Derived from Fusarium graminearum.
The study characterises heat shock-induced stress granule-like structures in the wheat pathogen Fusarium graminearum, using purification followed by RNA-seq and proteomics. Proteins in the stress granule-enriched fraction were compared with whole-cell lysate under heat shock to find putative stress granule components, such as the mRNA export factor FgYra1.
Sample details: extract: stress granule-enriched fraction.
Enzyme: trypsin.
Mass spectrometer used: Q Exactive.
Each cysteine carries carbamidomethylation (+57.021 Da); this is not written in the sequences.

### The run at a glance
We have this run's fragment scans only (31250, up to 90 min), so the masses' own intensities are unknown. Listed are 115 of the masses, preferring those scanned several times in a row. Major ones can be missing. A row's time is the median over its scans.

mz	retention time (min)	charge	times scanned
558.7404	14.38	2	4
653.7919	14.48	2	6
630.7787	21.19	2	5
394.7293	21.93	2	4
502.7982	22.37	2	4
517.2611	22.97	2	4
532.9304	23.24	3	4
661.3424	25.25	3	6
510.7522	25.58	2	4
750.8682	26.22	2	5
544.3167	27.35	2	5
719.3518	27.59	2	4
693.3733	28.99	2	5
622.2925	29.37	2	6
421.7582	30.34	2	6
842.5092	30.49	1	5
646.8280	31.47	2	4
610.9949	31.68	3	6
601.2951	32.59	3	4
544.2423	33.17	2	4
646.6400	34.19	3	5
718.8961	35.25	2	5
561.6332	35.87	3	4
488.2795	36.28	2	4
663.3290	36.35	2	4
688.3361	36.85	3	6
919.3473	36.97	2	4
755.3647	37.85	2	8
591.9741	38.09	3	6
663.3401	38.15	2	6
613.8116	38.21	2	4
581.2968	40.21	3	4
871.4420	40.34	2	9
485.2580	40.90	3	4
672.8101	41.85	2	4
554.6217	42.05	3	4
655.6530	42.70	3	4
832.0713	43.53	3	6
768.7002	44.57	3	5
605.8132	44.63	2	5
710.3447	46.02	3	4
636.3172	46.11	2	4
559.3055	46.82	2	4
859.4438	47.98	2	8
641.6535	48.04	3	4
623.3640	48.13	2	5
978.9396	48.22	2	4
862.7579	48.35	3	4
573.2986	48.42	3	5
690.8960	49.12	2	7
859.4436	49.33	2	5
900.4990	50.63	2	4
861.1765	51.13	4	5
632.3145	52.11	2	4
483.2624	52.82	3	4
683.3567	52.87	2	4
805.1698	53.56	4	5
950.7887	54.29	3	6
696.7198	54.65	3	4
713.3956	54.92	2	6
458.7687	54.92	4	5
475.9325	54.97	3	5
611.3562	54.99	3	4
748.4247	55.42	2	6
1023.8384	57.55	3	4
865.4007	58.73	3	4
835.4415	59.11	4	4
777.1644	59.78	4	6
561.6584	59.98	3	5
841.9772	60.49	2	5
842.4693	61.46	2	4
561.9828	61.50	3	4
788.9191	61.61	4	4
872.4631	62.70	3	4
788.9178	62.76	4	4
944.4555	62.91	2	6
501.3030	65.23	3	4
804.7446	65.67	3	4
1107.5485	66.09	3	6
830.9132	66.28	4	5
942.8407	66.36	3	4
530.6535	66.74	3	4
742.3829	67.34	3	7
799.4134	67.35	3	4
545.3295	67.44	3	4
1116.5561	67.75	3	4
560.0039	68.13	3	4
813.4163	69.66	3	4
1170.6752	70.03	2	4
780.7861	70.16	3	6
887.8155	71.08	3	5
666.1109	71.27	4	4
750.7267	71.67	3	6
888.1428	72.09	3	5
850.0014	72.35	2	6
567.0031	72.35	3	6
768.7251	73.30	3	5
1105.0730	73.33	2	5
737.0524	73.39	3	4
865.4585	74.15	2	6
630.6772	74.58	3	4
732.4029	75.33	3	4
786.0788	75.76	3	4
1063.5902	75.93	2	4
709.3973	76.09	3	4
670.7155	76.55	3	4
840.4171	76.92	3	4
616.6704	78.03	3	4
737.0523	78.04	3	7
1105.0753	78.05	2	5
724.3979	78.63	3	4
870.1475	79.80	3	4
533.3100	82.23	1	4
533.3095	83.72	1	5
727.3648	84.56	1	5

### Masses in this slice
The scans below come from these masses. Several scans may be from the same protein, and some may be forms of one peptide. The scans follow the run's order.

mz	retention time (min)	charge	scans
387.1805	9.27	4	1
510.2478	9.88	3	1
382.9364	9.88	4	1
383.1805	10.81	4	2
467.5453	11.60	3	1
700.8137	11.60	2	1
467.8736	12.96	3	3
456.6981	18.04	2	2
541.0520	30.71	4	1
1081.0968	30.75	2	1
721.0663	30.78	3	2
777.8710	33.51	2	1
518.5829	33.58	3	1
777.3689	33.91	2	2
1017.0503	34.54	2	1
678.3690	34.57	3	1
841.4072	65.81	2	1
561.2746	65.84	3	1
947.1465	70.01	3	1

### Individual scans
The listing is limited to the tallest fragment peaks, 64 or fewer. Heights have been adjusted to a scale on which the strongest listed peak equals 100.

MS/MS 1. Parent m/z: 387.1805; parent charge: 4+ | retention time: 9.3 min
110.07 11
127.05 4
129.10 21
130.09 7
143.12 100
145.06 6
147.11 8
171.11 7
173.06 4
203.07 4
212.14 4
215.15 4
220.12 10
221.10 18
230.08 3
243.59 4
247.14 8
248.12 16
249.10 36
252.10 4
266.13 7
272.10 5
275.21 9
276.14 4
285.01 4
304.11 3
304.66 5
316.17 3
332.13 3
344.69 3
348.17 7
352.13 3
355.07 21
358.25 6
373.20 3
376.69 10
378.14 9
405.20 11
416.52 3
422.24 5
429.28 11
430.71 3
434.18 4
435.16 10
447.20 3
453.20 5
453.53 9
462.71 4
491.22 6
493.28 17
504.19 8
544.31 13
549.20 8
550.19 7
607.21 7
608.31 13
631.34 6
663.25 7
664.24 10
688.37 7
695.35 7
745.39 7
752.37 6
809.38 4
Peptide: GIQHEGN[Deamidated]GGSDAM[Oxidation]KK, 99%
Peak annotations: H immonium at 110.07, internal-GS-H2O at 127.05, y1-H2O at 129.10, y1-NH3 at 130.09, a2 at 143.12, internal-GS at 145.06, y1 at 147.11, b2 at 171.11, internal-GN[Deamidated] at 173.06, internal-SD at 203.07, y4-CH4SO++ at 215.15, internal-GN[Deamidated]G at 230.08, y4++ at 247.14, internal-QH at 266.13, y2 at 275.21, internal-M[Oxidation]K at 276.14, y5++ at 304.66, y6-CH4SO++ at 316.17, y7-CH4SO++ at 344.69, y6++ at 348.17, y3-CH4SO at 358.25, y8-CH4SO++ at 373.20, y7++ at 376.69, y8++ at 405.20, y12+++ at 416.52, y3 at 422.24, y4-CH4SO at 429.28, y9-CH4SO++ at 430.71, y9++ at 462.71, y10++ at 491.22, y4 at 493.28, y5-CH4SO at 544.31, y5 at 608.31, y6-CH4SO at 631.34, y7-CH4SO at 688.37, y6 at 695.35, y8-CH4SO at 745.39, y7 at 752.37, y8 at 809.38

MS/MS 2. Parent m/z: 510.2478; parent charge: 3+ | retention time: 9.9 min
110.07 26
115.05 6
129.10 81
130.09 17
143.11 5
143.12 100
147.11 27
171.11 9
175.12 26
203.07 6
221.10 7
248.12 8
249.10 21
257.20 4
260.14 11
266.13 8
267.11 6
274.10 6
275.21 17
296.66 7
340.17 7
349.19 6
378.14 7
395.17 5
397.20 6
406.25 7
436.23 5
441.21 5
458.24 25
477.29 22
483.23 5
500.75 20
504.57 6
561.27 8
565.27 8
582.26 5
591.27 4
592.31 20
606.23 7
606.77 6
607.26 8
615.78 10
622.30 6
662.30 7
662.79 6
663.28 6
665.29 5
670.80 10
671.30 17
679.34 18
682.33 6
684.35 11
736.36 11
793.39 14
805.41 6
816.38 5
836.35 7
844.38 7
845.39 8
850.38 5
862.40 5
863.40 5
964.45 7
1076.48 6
Against scan 1, the neutral mass is about 16.97 Da lighter. The peaks in common include that scan's b2, y1 and y2.
Peptide: GIQHEGNGGSDAMKK, 90%
Peak annotations: H immonium at 110.07, internal-GG at 115.05, y1-H2O at 129.10, y1-NH3 at 130.09, a2 at 143.12, y1 at 147.11, b2 at 171.11, internal-SD at 203.07, internal-HE-H2O at 249.10, y2-H2O at 257.20, internal-MK at 260.14, internal-QH at 266.13, internal-HE at 267.11, internal-SDA at 274.10, y2 at 275.21, y5++ at 296.66, y6++ at 340.17, internal-QHE at 395.17, y8++ at 397.20, y3 at 406.25, b4 at 436.23, y4 at 477.29, precursor-NH3+++ at 504.57, b5 at 565.27, y5 at 592.31, y12-H2O++ at 606.77, y12-NH3++ at 607.26, y12++ at 615.78, b6 at 622.30, y13-H2O++ at 670.80, y13-NH3++ at 671.30, y6 at 679.34, y7 at 736.36, y8 at 793.39, b9 at 850.38, y10 at 964.45, y11-NH3 at 1076.48

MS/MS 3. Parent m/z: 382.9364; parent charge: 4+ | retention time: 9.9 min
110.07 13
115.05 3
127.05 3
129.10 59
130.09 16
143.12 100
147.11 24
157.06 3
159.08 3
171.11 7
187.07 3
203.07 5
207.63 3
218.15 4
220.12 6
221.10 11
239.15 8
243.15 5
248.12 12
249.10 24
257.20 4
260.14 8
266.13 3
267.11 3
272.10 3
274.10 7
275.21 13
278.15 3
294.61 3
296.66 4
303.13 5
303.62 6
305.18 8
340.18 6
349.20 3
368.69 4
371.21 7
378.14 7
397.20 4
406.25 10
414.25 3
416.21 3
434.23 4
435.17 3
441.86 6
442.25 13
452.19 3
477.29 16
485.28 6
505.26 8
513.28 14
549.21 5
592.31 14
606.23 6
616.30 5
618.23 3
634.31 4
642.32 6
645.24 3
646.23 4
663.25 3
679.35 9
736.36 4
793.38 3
The same neutral mass as scan 2, at another charge and at about the same time. Shared peaks include that scan's y4, y5, y5++, y6, y6++, y7, y8 and y8++.
Peptide: GIQHEGNGGSDAMKK, 99%
Peak annotations: H immonium at 110.07, internal-GG at 115.05, y1-H2O at 129.10, y1-NH3 at 130.09, a2 at 143.12, y1 at 147.11, internal-EG-CO at 159.08, b2 at 171.11, internal-EG at 187.07, internal-SD at 203.07, y4++ at 239.15, internal-HE-H2O at 249.10, y2-H2O at 257.20, internal-MK at 260.14, internal-QH at 266.13, internal-HE at 267.11, internal-SDA at 274.10, y2 at 275.21, y5++ at 296.66, y6++ at 340.18, y7++ at 368.69, y8++ at 397.20, y3 at 406.25, internal-QHEG at 452.19, y4 at 477.29, y5 at 592.31, y6 at 679.35, y7 at 736.36, y8 at 793.38
Another precursor seems to contribute: VRDAAEAESAK [z=3] - y2 at 218.15, y3 at 305.18, b3 at 371.21, y4 at 434.23, b4 at 442.25, y5 at 505.26, b5 at 513.28, y6 at 634.31, b6 at 642.32

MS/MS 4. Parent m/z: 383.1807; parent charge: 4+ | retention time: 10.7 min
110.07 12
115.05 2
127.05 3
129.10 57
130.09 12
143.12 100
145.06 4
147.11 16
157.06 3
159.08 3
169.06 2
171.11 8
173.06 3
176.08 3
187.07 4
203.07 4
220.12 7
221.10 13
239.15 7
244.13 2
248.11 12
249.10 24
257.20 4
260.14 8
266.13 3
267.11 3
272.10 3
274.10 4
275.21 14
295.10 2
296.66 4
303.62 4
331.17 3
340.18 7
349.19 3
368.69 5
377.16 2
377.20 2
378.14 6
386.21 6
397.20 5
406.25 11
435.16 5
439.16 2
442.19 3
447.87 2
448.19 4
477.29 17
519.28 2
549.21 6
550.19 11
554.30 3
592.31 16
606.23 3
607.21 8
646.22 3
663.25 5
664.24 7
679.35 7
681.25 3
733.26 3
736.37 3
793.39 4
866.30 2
Against scan 2, this peptide measures about 0.97 Da heavier. Recurring here: scan 2's y4, y5, y5++, y6, y6++, y7, y8 and y8++.
Peptide: GIQHEGN[Deamidated]GGSDAMKK, 90%
Peak annotations: H immonium at 110.07, internal-GG at 115.05, internal-GS-H2O at 127.05, y1-H2O at 129.10, y1-NH3 at 130.09, a2 at 143.12, internal-GS at 145.06, y1 at 147.11, internal-EG-CO at 159.08, internal-EG-H2O at 169.06, b2 at 171.11, internal-GN[Deamidated] at 173.06, internal-EG at 187.07, internal-SD at 203.07, y4++ at 239.15, internal-HE-H2O at 249.10, y2-H2O at 257.20, internal-MK at 260.14, internal-QH at 266.13, internal-HE at 267.11, internal-SDA at 274.10, y2 at 275.21, y5++ at 296.66, y6-H2O++ at 331.17, y6++ at 340.18, y7++ at 368.69, y8++ at 397.20, y3 at 406.25, internal-HEGN[Deamidated] at 439.16, y4 at 477.29, y5 at 592.31, y6 at 679.35, y7 at 736.37, y8 at 793.39

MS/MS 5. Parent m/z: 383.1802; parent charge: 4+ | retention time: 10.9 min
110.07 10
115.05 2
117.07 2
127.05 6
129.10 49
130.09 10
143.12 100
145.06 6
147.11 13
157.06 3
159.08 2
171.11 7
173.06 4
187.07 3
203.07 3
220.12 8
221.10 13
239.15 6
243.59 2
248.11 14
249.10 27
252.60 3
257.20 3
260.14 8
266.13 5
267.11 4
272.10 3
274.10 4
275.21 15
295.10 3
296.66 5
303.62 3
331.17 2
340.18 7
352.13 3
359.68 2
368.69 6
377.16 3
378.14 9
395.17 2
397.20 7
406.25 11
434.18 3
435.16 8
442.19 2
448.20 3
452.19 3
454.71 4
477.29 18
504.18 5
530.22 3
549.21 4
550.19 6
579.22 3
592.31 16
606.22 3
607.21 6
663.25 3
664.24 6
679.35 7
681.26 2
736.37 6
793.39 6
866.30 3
The same precursor as scan 4 and at about the same time. Shared peaks include that scan's y5, y5++, y6, y6++, y7, y7++, y8 and y8++.
Peptide: GIQHEGN[Deamidated]GGSDAMKK, 98%
Peak annotations: H immonium at 110.07, internal-GG at 115.05, internal-GS-CO at 117.07, internal-GS-H2O at 127.05, y1-H2O at 129.10, y1-NH3 at 130.09, a2 at 143.12, internal-GS at 145.06, y1 at 147.11, internal-EG-CO at 159.08, b2 at 171.11, internal-GN[Deamidated] at 173.06, internal-EG at 187.07, internal-SD at 203.07, y4++ at 239.15, internal-HE-H2O at 249.10, y2-H2O at 257.20, internal-MK at 260.14, internal-QH at 266.13, internal-HE at 267.11, internal-SDA at 274.10, y2 at 275.21, y5++ at 296.66, y6-H2O++ at 331.17, y6++ at 340.18, y7-H2O++ at 359.68, y7++ at 368.69, internal-QHE-H2O at 377.16, internal-QHE at 395.17, y8++ at 397.20, y3 at 406.25, internal-QHEG at 452.19, y9++ at 454.71, y4 at 477.29, y5 at 592.31, y6 at 679.35, y7 at 736.37, y8 at 793.39

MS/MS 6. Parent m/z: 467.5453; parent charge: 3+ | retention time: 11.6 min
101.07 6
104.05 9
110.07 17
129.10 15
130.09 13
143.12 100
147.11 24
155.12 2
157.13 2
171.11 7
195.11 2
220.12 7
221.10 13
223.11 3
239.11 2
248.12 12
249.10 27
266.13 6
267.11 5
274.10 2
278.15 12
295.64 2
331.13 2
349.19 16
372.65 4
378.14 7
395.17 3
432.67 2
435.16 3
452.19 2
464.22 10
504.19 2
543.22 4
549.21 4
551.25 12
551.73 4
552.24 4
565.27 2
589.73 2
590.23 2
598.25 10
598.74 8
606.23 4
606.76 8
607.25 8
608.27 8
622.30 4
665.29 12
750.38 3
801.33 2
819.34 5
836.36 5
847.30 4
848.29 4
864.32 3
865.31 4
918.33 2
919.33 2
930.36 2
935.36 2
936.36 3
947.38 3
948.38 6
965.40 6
Compared with scan 3, this peptide measures about 128.10 Da lighter. Recurring here: scan 3's b2 and y1. Moved by the same mass: that scan's y3 to 278.15 (y2 here), y4 to 349.19 (y3 here), y5 to 464.22 (y4 here), y6 to 551.25 (y5 here), y7 to 608.27 (y6 here).
Peptide: GIQHEGNGGSDAMK, 99%
Peak annotations: Q immonium at 101.07, M immonium at 104.05, H immonium at 110.07, y1-H2O at 129.10, y1-NH3 at 130.09, a2 at 143.12, y1 at 147.11, b2 at 171.11, internal-HE-CO at 239.11, internal-HE-H2O at 249.10, internal-QH at 266.13, internal-HE at 267.11, internal-SDA at 274.10, y2 at 278.15, y6-H2O++ at 295.64, internal-GSDA at 331.13, y3 at 349.19, internal-QHE at 395.17, internal-QHEG at 452.19, y4 at 464.22, y11-NH3++ at 543.22, y5 at 551.25, y11++ at 551.73, y11++ M+1 at 552.24, b5 at 565.27, y12-H2O++ at 606.76, y12-NH3++ at 607.25, y6 at 608.27, b6 at 622.30, y7 at 665.29, y9-NH3 at 819.34, y9 at 836.36, y10-NH3 at 948.38, y10 at 965.40

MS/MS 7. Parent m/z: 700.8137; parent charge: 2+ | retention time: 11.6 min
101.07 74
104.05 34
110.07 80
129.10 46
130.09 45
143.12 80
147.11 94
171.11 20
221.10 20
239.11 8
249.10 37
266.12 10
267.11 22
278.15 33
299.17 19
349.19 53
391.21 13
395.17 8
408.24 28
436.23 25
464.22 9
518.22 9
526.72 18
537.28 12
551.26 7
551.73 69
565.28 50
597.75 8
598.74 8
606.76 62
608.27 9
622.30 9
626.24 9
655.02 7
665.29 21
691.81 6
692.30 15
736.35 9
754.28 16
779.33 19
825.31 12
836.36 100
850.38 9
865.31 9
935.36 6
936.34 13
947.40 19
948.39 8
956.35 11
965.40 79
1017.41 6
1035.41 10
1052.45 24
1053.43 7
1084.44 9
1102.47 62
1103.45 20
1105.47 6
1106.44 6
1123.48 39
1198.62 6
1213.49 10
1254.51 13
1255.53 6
The same neutral mass as scan 6, in a different charge state and at about the same time. The peaks in common include that scan's y3, y4, y5, y6, y7, y9, y10 and y11++.
Peptide: GIQHEGNGGSDAMK, 99%
Peak annotations: Q immonium at 101.07, M immonium at 104.05, H immonium at 110.07, y1-H2O at 129.10, y1-NH3 at 130.09, a2 at 143.12, y1 at 147.11, b2 at 171.11, internal-HE-CO at 239.11, internal-HE-H2O at 249.10, internal-QH at 266.12, internal-HE at 267.11, y2 at 278.15, b3 at 299.17, y3 at 349.19, internal-QHE at 395.17, a4 at 408.24, b4 at 436.23, y4 at 464.22, b11-NH3++ at 518.22, b11++ at 526.72, a5 at 537.28, y5 at 551.26, y11++ at 551.73, b5 at 565.28, y12-H2O++ at 606.76, y6 at 608.27, b6 at 622.30, y7 at 665.29, precursor-H2O++ at 691.81, precursor-NH3++ at 692.30, y8 at 779.33, y9 at 836.36, b9 at 850.38, y10-H2O at 947.40, y10 at 965.40, b11-NH3 at 1035.41, b11 at 1052.45, y11 at 1102.47, b12-H2O at 1105.47, b12 at 1123.48, y12-NH3 at 1213.49, b13 at 1254.51

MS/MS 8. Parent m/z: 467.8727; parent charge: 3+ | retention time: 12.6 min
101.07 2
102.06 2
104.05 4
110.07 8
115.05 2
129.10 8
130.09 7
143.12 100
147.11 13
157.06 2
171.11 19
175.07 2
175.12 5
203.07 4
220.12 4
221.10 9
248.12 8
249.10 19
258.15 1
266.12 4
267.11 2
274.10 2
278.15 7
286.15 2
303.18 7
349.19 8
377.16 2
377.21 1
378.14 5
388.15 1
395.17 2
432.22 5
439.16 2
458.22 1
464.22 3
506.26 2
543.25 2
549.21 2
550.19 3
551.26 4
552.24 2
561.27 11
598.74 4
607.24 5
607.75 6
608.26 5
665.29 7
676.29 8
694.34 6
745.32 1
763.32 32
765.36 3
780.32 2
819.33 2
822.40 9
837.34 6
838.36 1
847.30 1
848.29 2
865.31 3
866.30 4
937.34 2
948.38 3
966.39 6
Relative to scan 6, this peptide measures about 0.98 Da heavier. Recurring here: that scan's b2, y1, y2, y3, y4, y5 and y7. Shifted by that mass: scan 6's y9 to 837.34, y10 to 966.39.
Peptide: GIQHEGN[Deamidated]GGSDAMK, 99%
Peak annotations: Q immonium at 101.07, E immonium at 102.06, M immonium at 104.05, H immonium at 110.07, internal-GG at 115.05, y1-H2O at 129.10, y1-NH3 at 130.09, a2 at 143.12, y1 at 147.11, b2 at 171.11, internal-SD-CO at 175.07, internal-SD at 203.07, internal-HE-H2O at 249.10, internal-QH at 266.12, internal-HE at 267.11, internal-SDA at 274.10, y2 at 278.15, y3 at 349.19, internal-QHE-H2O at 377.16, internal-QHE at 395.17, internal-HEGN[Deamidated] at 439.16, y4 at 464.22, y5 at 551.26, y7 at 665.29, y8 at 780.32, y9-H2O at 819.33, y9 at 837.34, y10-H2O at 948.38, y10 at 966.39

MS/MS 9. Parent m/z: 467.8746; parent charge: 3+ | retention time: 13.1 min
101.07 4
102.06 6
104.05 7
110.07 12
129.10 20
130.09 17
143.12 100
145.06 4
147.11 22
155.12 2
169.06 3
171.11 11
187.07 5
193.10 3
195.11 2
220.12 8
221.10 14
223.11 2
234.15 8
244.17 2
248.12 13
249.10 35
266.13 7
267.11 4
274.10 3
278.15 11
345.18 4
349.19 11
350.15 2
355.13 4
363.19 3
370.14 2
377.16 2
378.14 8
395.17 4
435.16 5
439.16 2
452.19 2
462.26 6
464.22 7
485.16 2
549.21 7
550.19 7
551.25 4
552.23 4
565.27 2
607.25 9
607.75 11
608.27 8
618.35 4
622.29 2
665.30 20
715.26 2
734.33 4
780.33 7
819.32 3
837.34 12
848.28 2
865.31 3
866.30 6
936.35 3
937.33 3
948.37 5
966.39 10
Same precursor as scan 8. Shared peaks include scan 8's y2, y3, y4, y5, y7, y8, y9 and y10.
Peptide: GIQHEGN[Deamidated]GGSDAMK, 99%
Peak annotations: Q immonium at 101.07, E immonium at 102.06, M immonium at 104.05, H immonium at 110.07, y1-H2O at 129.10, y1-NH3 at 130.09, a2 at 143.12, internal-GS at 145.06, y1 at 147.11, internal-EG-H2O at 169.06, b2 at 171.11, internal-EG at 187.07, internal-HE-H2O at 249.10, internal-QH at 266.13, internal-HE at 267.11, internal-SDA at 274.10, y2 at 278.15, y3 at 349.19, internal-QHE-H2O at 377.16, internal-QHE at 395.17, internal-HEGN[Deamidated] at 439.16, internal-QHEG at 452.19, y4 at 464.22, y5 at 551.25, y11++ at 552.23, b5 at 565.27, y12-H2O++ at 607.25, y12-NH3++ at 607.75, y6 at 608.27, b6 at 622.29, y7 at 665.30, y8 at 780.33, y9-H2O at 819.32, y9 at 837.34, y10-H2O at 948.37, y10 at 966.39

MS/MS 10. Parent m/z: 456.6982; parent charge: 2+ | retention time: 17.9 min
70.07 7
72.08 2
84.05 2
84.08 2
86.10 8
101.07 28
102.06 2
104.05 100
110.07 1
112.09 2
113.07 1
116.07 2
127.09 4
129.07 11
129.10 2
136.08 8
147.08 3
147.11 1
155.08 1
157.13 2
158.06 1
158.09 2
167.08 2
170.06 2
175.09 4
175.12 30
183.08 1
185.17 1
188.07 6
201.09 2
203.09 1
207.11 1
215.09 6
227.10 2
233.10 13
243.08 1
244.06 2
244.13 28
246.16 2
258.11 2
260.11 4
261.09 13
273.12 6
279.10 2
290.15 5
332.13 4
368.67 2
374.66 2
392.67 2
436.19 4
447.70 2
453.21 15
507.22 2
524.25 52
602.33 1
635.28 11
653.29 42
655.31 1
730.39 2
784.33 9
Peptide: GAMEAYDR, 99%
Peak annotations: E-H2O immonium at 84.05, a2 at 101.07, E immonium at 102.06, M immonium at 104.05, R-NH3 immonium at 112.09, b2 at 129.07, Y immonium at 136.08, y1-NH3 at 158.09, internal-AM-CO at 175.09, y1 at 175.12, internal-EA-H2O at 183.08, internal-EA at 201.09, internal-AM at 203.09, internal-ME-CO at 233.10, internal-ME-H2O at 243.08, b3 at 260.11, internal-ME at 261.09, y2-NH3 at 273.12, internal-YD at 279.10, y2 at 290.15, internal-AME at 332.13, y6++ at 392.67, y3-NH3 at 436.19, precursor-H2O++ at 447.70, y3 at 453.21, y4-NH3 at 507.22, y4 at 524.25, y5-H2O at 635.28, y5 at 653.29, y6 at 784.33

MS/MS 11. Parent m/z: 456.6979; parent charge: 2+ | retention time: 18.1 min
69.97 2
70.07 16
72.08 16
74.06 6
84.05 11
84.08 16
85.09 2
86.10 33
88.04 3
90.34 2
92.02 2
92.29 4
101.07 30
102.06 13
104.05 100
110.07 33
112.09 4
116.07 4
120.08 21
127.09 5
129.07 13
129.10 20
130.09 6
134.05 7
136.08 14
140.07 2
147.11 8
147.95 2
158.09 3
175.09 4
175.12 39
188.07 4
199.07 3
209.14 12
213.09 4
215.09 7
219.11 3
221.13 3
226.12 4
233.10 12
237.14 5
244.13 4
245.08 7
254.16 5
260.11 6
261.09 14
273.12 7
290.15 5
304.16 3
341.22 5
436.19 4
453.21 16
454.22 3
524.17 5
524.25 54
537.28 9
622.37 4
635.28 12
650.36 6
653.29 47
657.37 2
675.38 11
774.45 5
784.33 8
Same precursor as scan 10 and at about the same time. Recurring here: that scan's b2, b3, y1, y2, y3, y4, y5 and y6.
Peptide: GAMEAYDR, 99%
Peak annotations: E-H2O immonium at 84.05, D immonium at 88.04, a2 at 101.07, E immonium at 102.06, M immonium at 104.05, R-NH3 immonium at 112.09, b2 at 129.07, Y immonium at 136.08, y1-NH3 at 158.09, y1 at 175.12, internal-ME-CO at 233.10, b3 at 260.11, internal-ME at 261.09, y2-NH3 at 273.12, y2 at 290.15, y3-NH3 at 436.19, y3 at 453.21, y4 at 524.25, y5-H2O at 635.28, y5 at 653.29, y6 at 784.33

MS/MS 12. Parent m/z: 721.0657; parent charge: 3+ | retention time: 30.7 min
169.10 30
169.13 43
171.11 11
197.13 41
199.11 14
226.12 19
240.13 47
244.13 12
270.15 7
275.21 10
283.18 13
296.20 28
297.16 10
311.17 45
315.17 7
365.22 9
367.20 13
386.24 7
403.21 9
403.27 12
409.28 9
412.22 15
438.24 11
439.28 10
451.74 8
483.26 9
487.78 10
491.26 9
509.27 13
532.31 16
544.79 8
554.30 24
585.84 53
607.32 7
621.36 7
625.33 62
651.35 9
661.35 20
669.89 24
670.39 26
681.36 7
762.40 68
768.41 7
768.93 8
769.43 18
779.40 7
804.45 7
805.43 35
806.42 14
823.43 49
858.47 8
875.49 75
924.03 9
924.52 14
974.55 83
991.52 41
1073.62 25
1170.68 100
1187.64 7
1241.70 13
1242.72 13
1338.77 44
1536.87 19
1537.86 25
Peptide: ADKPAAAPTPAPVVLTEEQKK, 99%
Peak annotations: internal-PA at 169.10, internal-PV-CO at 169.13, internal-PT-CO at 171.11, internal-PV at 197.13, internal-PT at 199.11, internal-PAA at 240.13, internal-DK at 244.13, internal-APT at 270.15, y2 at 275.21, internal-PVV at 296.20, b3-H2O at 297.16, internal-PAAA at 311.17, b3 at 315.17, internal-PAPV at 365.22, internal-APTP at 367.20, y3-NH3 at 386.24, b9-H2O++ at 403.21, y3 at 403.27, internal-PVVL at 409.28, b4 at 412.22, y7++ at 438.24, b10-H2O++ at 451.74, b5 at 483.26, y8++ at 487.78, internal-PAAAPT at 509.27, y4 at 532.31, b12++ at 544.79, b6 at 554.30, y10++ at 585.84, b7-H2O at 607.32, y11++ at 621.36, b7 at 625.33, y5 at 661.35, y12++ at 669.89, y12++ M+1 at 670.39, y6 at 762.40, y14++ at 768.93, y15++ at 804.45, b9-H2O at 805.43, b9 at 823.43, y7 at 875.49, y8 at 974.55, b11 at 991.52, y9 at 1073.62, y10 at 1170.68, b13 at 1187.64, y11 at 1241.70, y12 at 1338.77, y14 at 1536.87, y14 M+1 at 1537.86

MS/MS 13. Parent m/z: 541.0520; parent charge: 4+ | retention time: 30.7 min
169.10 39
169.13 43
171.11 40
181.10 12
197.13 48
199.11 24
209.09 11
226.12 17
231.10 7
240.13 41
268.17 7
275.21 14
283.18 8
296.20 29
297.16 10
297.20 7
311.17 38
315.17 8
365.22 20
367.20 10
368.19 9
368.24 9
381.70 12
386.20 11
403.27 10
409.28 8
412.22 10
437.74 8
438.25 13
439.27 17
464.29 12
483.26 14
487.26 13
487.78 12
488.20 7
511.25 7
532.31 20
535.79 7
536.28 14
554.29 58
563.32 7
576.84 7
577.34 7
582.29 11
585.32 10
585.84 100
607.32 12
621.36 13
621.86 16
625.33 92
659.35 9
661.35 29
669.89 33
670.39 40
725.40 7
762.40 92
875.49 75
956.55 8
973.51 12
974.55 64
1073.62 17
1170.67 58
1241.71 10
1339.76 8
The same neutral mass as scan 12, in a different charge state and at about the same time. The peaks in common include scan 12's y8, y8++, y9, y10, y10++, y11, y11++ and y12++.
Peptide: ADKPAAAPTPAPVVLTEEQKK, 99%
Peak annotations: internal-PA at 169.10, internal-PV-CO at 169.13, internal-PT-CO at 171.11, internal-PT-H2O at 181.10, internal-PV at 197.13, internal-PT at 199.11, internal-TE at 231.10, internal-PAA at 240.13, internal-APV at 268.17, y2 at 275.21, internal-PVV at 296.20, b3-H2O at 297.16, internal-PAAA at 311.17, b3 at 315.17, internal-PAPV at 365.22, internal-APTP at 367.20, y6++ at 381.70, y3 at 403.27, internal-PVVL at 409.28, b4 at 412.22, y7++ at 438.25, b5 at 483.26, b11-H2O++ at 487.26, y8++ at 487.78, internal-TEEQ at 488.20, y4 at 532.31, b12-H2O++ at 535.79, b6-H2O at 536.28, b6 at 554.29, internal-PTPAPV at 563.32, y10-H2O++ at 576.84, b13-H2O++ at 585.32, y10++ at 585.84, b7-H2O at 607.32, y11++ at 621.36, y11++ M+1 at 621.86, b7 at 625.33, y5 at 661.35, y12++ at 669.89, y12++ M+1 at 670.39, y6 at 762.40, y7 at 875.49, y8-H2O at 956.55, b11-H2O at 973.51, y8 at 974.55, y9 at 1073.62, y10 at 1170.67, y11 at 1241.71

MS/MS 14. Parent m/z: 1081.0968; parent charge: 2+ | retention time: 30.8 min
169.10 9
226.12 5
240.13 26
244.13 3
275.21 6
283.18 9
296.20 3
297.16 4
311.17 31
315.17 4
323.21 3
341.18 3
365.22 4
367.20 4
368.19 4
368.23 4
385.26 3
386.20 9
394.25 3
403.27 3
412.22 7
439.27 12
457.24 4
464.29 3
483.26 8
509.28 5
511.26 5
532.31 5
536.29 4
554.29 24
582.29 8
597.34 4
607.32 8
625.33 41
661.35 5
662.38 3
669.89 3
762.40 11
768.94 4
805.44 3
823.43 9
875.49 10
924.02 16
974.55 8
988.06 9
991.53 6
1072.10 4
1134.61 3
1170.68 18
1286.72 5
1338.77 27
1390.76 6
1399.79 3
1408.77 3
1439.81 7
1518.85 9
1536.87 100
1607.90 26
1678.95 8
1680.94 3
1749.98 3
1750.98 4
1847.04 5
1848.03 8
The same neutral mass as scan 13, in a different charge state and at about the same time. Recurring here: that scan's y3, y4, y5, y6, y7, y8, y10 and y12++.
Peptide: ADKPAAAPTPAPVVLTEEQKK, 99%
Peak annotations: internal-PA at 169.10, internal-PAA at 240.13, internal-DK at 244.13, y2 at 275.21, internal-PVV at 296.20, b3-H2O at 297.16, internal-PAAA at 311.17, b3 at 315.17, internal-DKP at 341.18, internal-PAPV at 365.22, internal-APTP at 367.20, internal-EQK-H2O at 368.19, internal-KPAA at 368.23, y3-H2O at 385.26, internal-EQK at 386.20, y3 at 403.27, b4 at 412.22, internal-PAPVV at 464.29, b5 at 483.26, internal-PAAAPT at 509.28, y4 at 532.31, b6-H2O at 536.29, b6 at 554.29, a7 at 597.34, b7-H2O at 607.32, b7 at 625.33, y5 at 661.35, y12++ at 669.89, y6 at 762.40, y14++ at 768.94, b9 at 823.43, y7 at 875.49, y18++ at 924.02, y8 at 974.55, y19++ at 988.06, b11 at 991.53, precursor-H2O++ at 1072.10, y10 at 1170.68, b14 at 1286.72, y12 at 1338.77, b15 at 1399.79, y13 at 1439.81, y14-H2O at 1518.85, y14 at 1536.87, y15 at 1607.90, y16 at 1678.95, y17 at 1749.98, y17 M+1 at 1750.98, y18 at 1847.04, y18 M+1 at 1848.03

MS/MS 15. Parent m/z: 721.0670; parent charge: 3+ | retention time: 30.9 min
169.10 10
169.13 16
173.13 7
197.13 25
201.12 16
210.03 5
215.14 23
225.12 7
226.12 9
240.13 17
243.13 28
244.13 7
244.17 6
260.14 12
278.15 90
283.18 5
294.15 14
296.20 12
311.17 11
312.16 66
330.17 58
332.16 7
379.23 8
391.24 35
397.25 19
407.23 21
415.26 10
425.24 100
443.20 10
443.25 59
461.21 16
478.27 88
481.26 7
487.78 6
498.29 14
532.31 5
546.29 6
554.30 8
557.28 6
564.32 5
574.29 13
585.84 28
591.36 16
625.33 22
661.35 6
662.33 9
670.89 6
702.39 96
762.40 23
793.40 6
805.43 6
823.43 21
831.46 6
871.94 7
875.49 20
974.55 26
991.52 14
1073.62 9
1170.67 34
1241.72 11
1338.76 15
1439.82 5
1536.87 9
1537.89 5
The same neutral mass as scan 14, at another charge and at about the same time. Shared peaks include that scan's y5, y6, y7, y8, y10, y12, y13 and y14.
Peptide: ADKPAAAPTPAPVVLTEEQKK, 99%
Peak annotations: internal-PAA at 240.13, internal-PVV at 296.20, internal-PAAA at 311.17, internal-VLTE at 443.25, y8++ at 487.78, y4 at 532.31, b6 at 554.30, y10++ at 585.84, b7 at 625.33, y5 at 661.35, y6 at 762.40, b9-H2O at 805.43, b9 at 823.43, y16-NH3++ at 831.46, y7 at 875.49, y8 at 974.55, b11 at 991.52, y9 at 1073.62, y10 at 1170.67, y11 at 1241.72, y12 at 1338.76, y13 at 1439.82, y14 at 1536.87

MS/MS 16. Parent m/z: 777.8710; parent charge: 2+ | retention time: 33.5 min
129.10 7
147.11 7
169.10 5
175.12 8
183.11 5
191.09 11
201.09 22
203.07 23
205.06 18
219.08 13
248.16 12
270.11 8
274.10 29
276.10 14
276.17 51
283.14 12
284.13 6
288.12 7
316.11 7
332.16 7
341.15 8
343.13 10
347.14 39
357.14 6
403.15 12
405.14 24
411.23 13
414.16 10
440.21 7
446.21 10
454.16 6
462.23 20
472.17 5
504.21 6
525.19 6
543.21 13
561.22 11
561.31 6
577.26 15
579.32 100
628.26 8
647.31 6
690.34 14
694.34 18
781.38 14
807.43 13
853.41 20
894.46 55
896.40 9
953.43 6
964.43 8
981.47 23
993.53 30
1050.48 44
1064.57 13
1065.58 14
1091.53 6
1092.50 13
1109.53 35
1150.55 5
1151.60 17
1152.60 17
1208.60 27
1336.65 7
Peptide: SDAESAVSIDPAYTK via the M+1 peak, 99%
Peak annotations: y1-H2O at 129.10, y1 at 147.11, b2 at 203.07, y2 at 248.16, internal-AES-H2O at 270.11, b3 at 274.10, internal-DPA at 284.13, internal-AES at 288.12, internal-DAE at 316.11, internal-PAY at 332.16, b4 at 403.15, y3 at 411.23, b5-H2O at 472.17, b6-H2O at 543.21, b6 at 561.22, y5-H2O at 561.31, y5 at 579.32, y6 at 694.34, y7 at 807.43, y8 at 894.46, y9 at 993.53, y10 at 1064.57, y10 M+1 at 1065.58, y11 at 1151.60, y11 M+1 at 1152.60

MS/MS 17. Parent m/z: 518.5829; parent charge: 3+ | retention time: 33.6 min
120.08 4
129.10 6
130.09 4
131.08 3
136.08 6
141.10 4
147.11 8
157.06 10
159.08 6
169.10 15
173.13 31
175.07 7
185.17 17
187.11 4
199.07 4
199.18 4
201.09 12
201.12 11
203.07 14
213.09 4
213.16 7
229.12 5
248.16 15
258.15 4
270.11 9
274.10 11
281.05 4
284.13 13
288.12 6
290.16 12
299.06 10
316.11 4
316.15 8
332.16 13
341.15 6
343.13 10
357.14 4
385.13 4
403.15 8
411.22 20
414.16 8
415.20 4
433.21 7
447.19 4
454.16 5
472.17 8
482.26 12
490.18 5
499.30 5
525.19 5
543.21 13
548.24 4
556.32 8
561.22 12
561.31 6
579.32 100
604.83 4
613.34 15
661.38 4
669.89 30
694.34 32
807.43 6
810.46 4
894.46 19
Peptide: SDAESAVSIDPAYTK, 99%
Peak annotations: y1-H2O at 129.10, y1-NH3 at 130.09, internal-SA-CO at 131.08, Y immonium at 136.08, internal-PA-CO at 141.10, y1 at 147.11, internal-SA at 159.08, internal-PA at 169.10, internal-SI-CO at 173.13, a2 at 175.07, internal-VS at 187.11, internal-AE at 201.09, internal-SI at 201.12, b2 at 203.07, internal-DP at 213.09, internal-ID at 229.12, y2 at 248.16, internal-SAV at 258.15, internal-AES-H2O at 270.11, b3 at 274.10, internal-DPA at 284.13, internal-AES at 288.12, y5++ at 290.16, internal-DAE at 316.11, internal-SID at 316.15, internal-PAY at 332.16, b4-H2O at 385.13, b4 at 403.15, y3 at 411.22, internal-PAYT at 433.21, internal-DPAY at 447.19, b5-H2O at 472.17, y4 at 482.26, b5 at 490.18, b6-H2O at 543.21, b6 at 561.22, y5-H2O at 561.31, y5 at 579.32, y6 at 694.34, y7 at 807.43, y8 at 894.46

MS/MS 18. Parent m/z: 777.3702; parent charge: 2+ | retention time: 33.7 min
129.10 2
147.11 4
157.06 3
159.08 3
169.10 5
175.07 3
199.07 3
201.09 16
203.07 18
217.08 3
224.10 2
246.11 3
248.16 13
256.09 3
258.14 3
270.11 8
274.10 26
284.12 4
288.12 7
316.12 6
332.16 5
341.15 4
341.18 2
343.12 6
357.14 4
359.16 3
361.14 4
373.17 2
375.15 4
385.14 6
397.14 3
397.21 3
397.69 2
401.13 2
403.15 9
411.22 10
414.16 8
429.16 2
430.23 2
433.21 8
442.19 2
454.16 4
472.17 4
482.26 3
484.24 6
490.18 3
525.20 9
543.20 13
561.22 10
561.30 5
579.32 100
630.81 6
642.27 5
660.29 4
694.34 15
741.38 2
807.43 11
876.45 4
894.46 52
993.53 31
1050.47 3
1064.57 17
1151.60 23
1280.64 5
Same neutral mass as scan 17, at another charge and at about the same time. Recurring here: scan 17's y1, y2, y3, y4, y5, y6, y7 and y8.
Peptide: SDAESAVSIDPAYTK, 99%
Peak annotations: y1-H2O at 129.10, y1 at 147.11, internal-SA at 159.08, internal-PA at 169.10, a2 at 175.07, internal-ES-H2O at 199.07, internal-AE at 201.09, b2 at 203.07, internal-ES at 217.08, a3 at 246.11, y2 at 248.16, b3-H2O at 256.09, internal-AES-H2O at 270.11, b3 at 274.10, internal-DPA at 284.12, internal-AES at 288.12, internal-DAE at 316.12, internal-PAY at 332.16, internal-AESA at 359.16, a4 at 375.15, b4-H2O at 385.14, internal-IDPA at 397.21, b4 at 403.15, y3 at 411.22, internal-PAYT at 433.21, b5-H2O at 472.17, y4 at 482.26, b5 at 490.18, b6-H2O at 543.20, b6 at 561.22, y5-H2O at 561.30, y5 at 579.32, b7-H2O at 642.27, b7 at 660.29, y6 at 694.34, y7 at 807.43, y8-H2O at 876.45, y8 at 894.46, y9 at 993.53, y10 at 1064.57, y11 at 1151.60, y12 at 1280.64

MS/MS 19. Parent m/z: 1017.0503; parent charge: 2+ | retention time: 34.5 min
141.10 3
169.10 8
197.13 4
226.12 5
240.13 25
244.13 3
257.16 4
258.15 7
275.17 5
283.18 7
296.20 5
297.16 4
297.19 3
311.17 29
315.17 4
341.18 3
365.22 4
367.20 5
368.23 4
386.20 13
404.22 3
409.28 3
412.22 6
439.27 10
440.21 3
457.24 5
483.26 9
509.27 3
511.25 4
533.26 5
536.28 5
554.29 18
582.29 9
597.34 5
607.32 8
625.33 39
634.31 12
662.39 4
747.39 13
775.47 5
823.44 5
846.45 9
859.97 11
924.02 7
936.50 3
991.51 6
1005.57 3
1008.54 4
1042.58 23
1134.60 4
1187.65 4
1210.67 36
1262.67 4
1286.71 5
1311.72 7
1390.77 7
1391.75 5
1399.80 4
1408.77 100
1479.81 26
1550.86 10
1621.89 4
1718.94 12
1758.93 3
Relative to scan 12, the neutral mass is about 128.09 Da lighter. The peaks in common include that scan's b3, b4, b5, b6, b7, b9, b11 and b13. Moved by the same mass: scan 12's y3 to 275.17 (y2 here), y4 to 404.22 (y3 here), y5 to 533.26 (y4 here), y6 to 634.31 (y5 here), y7 to 747.39 (y6 here).
Peptide: ADKPAAAPTPAPVVLTEEQK, 99%
Peak annotations: internal-PA-CO at 141.10, internal-PA at 169.10, internal-PV at 197.13, internal-PAA at 240.13, internal-DK at 244.13, y2-H2O at 257.16, y2-NH3 at 258.15, y2 at 275.17, internal-PVV at 296.20, b3-H2O at 297.16, internal-KPA at 297.19, internal-PAAA at 311.17, b3 at 315.17, internal-DKP at 341.18, internal-PAPV at 365.22, internal-APTP at 367.20, internal-KPAA at 368.23, y3-H2O at 386.20, y3 at 404.22, internal-PVVL at 409.28, b4 at 412.22, b5 at 483.26, internal-PAAAPT at 509.27, y4 at 533.26, b6-H2O at 536.28, b6 at 554.29, a7 at 597.34, b7-H2O at 607.32, b7 at 625.33, y5 at 634.31, y6 at 747.39, b9 at 823.44, y7 at 846.45, y17++ at 859.97, y18++ at 924.02, b11 at 991.51, precursor-NH3++ at 1008.54, y9 at 1042.58, b13 at 1187.65, y11 at 1210.67, b14 at 1286.71, y12 at 1311.72, y13-H2O at 1390.77, y13-NH3 at 1391.75, b15 at 1399.80, y13 at 1408.77, y14 at 1479.81, y15 at 1550.86, y16 at 1621.89, y17 at 1718.94, b18 at 1758.93

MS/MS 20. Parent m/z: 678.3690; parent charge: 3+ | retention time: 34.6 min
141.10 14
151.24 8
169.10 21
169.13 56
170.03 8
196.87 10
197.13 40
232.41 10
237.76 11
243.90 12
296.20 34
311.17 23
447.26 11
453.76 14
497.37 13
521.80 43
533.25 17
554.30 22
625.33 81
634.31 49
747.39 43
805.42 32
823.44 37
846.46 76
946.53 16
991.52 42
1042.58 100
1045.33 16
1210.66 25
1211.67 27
The same neutral mass as scan 19, at another charge and at about the same time. The peaks in common include scan 19's b9, b11, y4, y5, y6, y7, y9 and y11.
Peptide: ADKPAAAPTPAPVVLTEEQK, 90%
Peak annotations: internal-PA-CO at 141.10, internal-PA at 169.10, internal-PV-CO at 169.13, internal-PV at 197.13, internal-PVV at 296.20, internal-PAAA at 311.17, y9++ at 521.80, y4 at 533.25, b6 at 554.30, b7 at 625.33, y5 at 634.31, y6 at 747.39, b9-H2O at 805.42, b9 at 823.44, y7 at 846.46, b11 at 991.52, y9 at 1042.58, y11 at 1210.66, y11 M+1 at 1211.67

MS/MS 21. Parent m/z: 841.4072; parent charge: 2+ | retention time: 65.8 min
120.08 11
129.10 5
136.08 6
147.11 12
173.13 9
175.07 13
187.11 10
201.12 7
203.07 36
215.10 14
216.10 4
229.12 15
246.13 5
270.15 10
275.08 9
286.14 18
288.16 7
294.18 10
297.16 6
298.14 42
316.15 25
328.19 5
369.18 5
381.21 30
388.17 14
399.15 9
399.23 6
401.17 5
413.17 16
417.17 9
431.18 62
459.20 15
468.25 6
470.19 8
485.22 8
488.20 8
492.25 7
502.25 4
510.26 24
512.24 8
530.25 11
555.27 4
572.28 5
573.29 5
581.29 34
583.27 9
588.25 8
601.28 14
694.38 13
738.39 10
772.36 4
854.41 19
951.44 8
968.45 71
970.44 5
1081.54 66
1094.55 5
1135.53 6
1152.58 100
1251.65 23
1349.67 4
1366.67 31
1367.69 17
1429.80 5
Peptide: DSIDVAINCIAESFK, 99%
Peak annotations: F immonium at 120.08, y1-H2O at 129.10, y1 at 147.11, internal-SI-CO at 173.13, a2 at 175.07, internal-DV-CO at 187.11, internal-SI at 201.12, b2 at 203.07, internal-DV at 215.10, internal-ID at 229.12, internal-NC at 275.08, internal-DVA at 286.14, a3 at 288.16, y2 at 294.18, b3-H2O at 298.14, b3 at 316.15, internal-IDV at 328.19, y3 at 381.21, internal-INC at 388.17, internal-IDVA at 399.23, b4-H2O at 413.17, b4 at 431.18, internal-AINC at 459.20, y4-H2O at 492.25, a5 at 502.25, y4 at 510.26, b5-H2O at 512.24, b5 at 530.25, a6 at 573.29, y5 at 581.29, b6-H2O at 583.27, b6 at 601.28, y6 at 694.38, y7 at 854.41, y8 at 968.45, y9 at 1081.54, y10 at 1152.58, y11 at 1251.65, y12 at 1366.67

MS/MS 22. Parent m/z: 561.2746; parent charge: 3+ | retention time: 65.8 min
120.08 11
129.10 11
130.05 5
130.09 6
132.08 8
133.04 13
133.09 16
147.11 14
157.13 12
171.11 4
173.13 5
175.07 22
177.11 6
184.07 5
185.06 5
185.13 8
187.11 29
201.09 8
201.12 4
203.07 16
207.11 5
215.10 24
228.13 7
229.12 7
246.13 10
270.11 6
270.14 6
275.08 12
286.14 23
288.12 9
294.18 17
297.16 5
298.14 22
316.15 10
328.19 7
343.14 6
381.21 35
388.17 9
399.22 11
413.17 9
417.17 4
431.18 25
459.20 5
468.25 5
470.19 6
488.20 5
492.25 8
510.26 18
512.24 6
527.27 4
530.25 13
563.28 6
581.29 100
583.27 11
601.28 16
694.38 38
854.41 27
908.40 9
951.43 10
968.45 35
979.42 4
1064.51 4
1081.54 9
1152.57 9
The same neutral mass as scan 21, at another charge and at about the same time. Shared peaks include scan 21's y3, y4, y5, y6, y7, y8, y9 and y10.
Peptide: DSIDVAINCIAESFK, 99%
Peak annotations: F immonium at 120.08, y1-H2O at 129.10, y1-NH3 at 130.09, C(cam) immonium at 133.04, y1 at 147.11, internal-AI-CO at 157.13, internal-VA at 171.11, internal-SI-CO at 173.13, a2 at 175.07, b2-H2O at 185.06, internal-AI at 185.13, internal-DV-CO at 187.11, internal-AE at 201.09, internal-SI at 201.12, b2 at 203.07, internal-DV at 215.10, internal-IN at 228.13, internal-ID at 229.12, internal-AES-H2O at 270.11, internal-NC at 275.08, internal-DVA at 286.14, internal-AES at 288.12, y2 at 294.18, b3-H2O at 298.14, b3 at 316.15, internal-IDV at 328.19, y3 at 381.21, internal-INC at 388.17, internal-IDVA at 399.22, b4-H2O at 413.17, b4 at 431.18, internal-AINC at 459.20, y4-H2O at 492.25, y4 at 510.26, b5-H2O at 512.24, b5 at 530.25, y5-H2O at 563.28, y5 at 581.29, b6-H2O at 583.27, b6 at 601.28, y6 at 694.38, y7 at 854.41, y8-NH3 at 951.43, y8 at 968.45, y9-NH3 at 1064.51, y9 at 1081.54, y10 at 1152.57

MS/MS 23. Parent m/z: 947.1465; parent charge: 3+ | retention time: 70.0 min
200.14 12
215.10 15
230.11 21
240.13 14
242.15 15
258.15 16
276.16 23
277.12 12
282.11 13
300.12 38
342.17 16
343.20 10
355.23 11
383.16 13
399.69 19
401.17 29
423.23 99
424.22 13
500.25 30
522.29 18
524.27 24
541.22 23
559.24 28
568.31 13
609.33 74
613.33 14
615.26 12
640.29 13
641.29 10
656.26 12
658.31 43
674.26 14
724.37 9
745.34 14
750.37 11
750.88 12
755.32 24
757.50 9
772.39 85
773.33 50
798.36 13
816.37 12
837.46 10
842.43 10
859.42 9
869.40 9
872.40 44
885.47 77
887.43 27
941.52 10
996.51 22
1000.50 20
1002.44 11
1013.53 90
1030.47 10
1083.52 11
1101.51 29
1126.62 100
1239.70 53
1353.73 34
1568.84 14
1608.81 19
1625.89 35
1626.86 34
Peptide: VDPSDTSAVSAAIGSQNLLQIYSVFEK, 99%
Peak annotations: b2 at 215.10, internal-SAA at 230.11, internal-LQ at 242.15, y2-H2O at 258.15, y2 at 276.16, internal-FE at 277.12, internal-DPS-H2O at 282.11, internal-DPS at 300.12, internal-SAAI at 343.20, internal-LLQ at 355.23, internal-PSDT at 401.17, y3 at 423.23, y4 at 522.29, internal-PSDTSA at 559.24, y5 at 609.33, b6 at 615.26, a8 at 745.34, b8-H2O at 755.32, y6 at 772.39, b8 at 773.33, b9 at 872.40, y7 at 885.47, y8-NH3 at 996.51, y8 at 1013.53, b11 at 1030.47, b12 at 1101.51, y9 at 1126.62, y10 at 1239.70, y11 at 1353.73, y13 at 1568.84, y14-NH3 at 1608.81

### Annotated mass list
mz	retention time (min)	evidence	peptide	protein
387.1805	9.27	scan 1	GIQHEGN[Deamidated]GGSDAM[Oxidation]KK	RING-CH-type domain-containing protein (A0A9N8WV03)
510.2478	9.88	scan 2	GIQHEGNGGSDAMKK	RING-CH-type domain-containing protein (A0A9N8WV03)
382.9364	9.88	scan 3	GIQHEGNGGSDAMKK	RING-CH-type domain-containing protein (A0A9N8WV03)
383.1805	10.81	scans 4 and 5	GIQHEGN[Deamidated]GGSDAMKK	RING-CH-type domain-containing protein (A0A9N8WV03)
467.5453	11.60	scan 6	GIQHEGNGGSDAMK	RING-CH-type domain-containing protein (A0A9N8WV03)
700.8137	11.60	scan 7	GIQHEGNGGSDAMK	RING-CH-type domain-containing protein (A0A9N8WV03)
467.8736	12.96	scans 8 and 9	GIQHEGN[Deamidated]GGSDAMK	RING-CH-type domain-containing protein (A0A9N8WV03)
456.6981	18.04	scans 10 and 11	GAMEAYDR	RING-CH-type domain-containing protein (A0A9N8WV03)
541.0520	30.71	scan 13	ADKPAAAPTPAPVVLTEEQKK	RING-CH-type domain-containing protein (A0A9N8WV03)
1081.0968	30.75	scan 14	ADKPAAAPTPAPVVLTEEQKK	RING-CH-type domain-containing protein (A0A9N8WV03)
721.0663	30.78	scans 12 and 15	ADKPAAAPTPAPVVLTEEQKK	RING-CH-type domain-containing protein (A0A9N8WV03)
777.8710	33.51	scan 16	SDAESAVSIDPAYTK via the M+1 peak	RING-CH-type domain-containing protein (A0A9N8WV03)
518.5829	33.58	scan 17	SDAESAVSIDPAYTK	RING-CH-type domain-containing protein (A0A9N8WV03)
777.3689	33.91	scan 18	SDAESAVSIDPAYTK	RING-CH-type domain-containing protein (A0A9N8WV03)
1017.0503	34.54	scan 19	ADKPAAAPTPAPVVLTEEQK	RING-CH-type domain-containing protein (A0A9N8WV03)
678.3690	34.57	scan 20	ADKPAAAPTPAPVVLTEEQK	RING-CH-type domain-containing protein (A0A9N8WV03)
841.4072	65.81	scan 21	DSIDVAINCIAESFK	RING-CH-type domain-containing protein (A0A9N8WV03)
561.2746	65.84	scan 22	DSIDVAINCIAESFK	RING-CH-type domain-containing protein (A0A9N8WV03)
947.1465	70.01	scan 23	VDPSDTSAVSAAIGSQNLLQIYSVFEK	RING-CH-type domain-containing protein (A0A9N8WV03)

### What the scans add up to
- Scans 1, 2, 3, 4, 5, 6, 7, 8, 9, 10, 11, 12, 13, 14, 15, 16, 17, 18, 19, 20, 21, 22 and 23: 8 peptides of RING-CH-type domain-containing protein (MDCFG202_LOCUS389565, A0A9N8WV03, Gibberella zeae). These scans cover residues 596-637, 640-660, 717-731 and 748-770 of its 923 residues.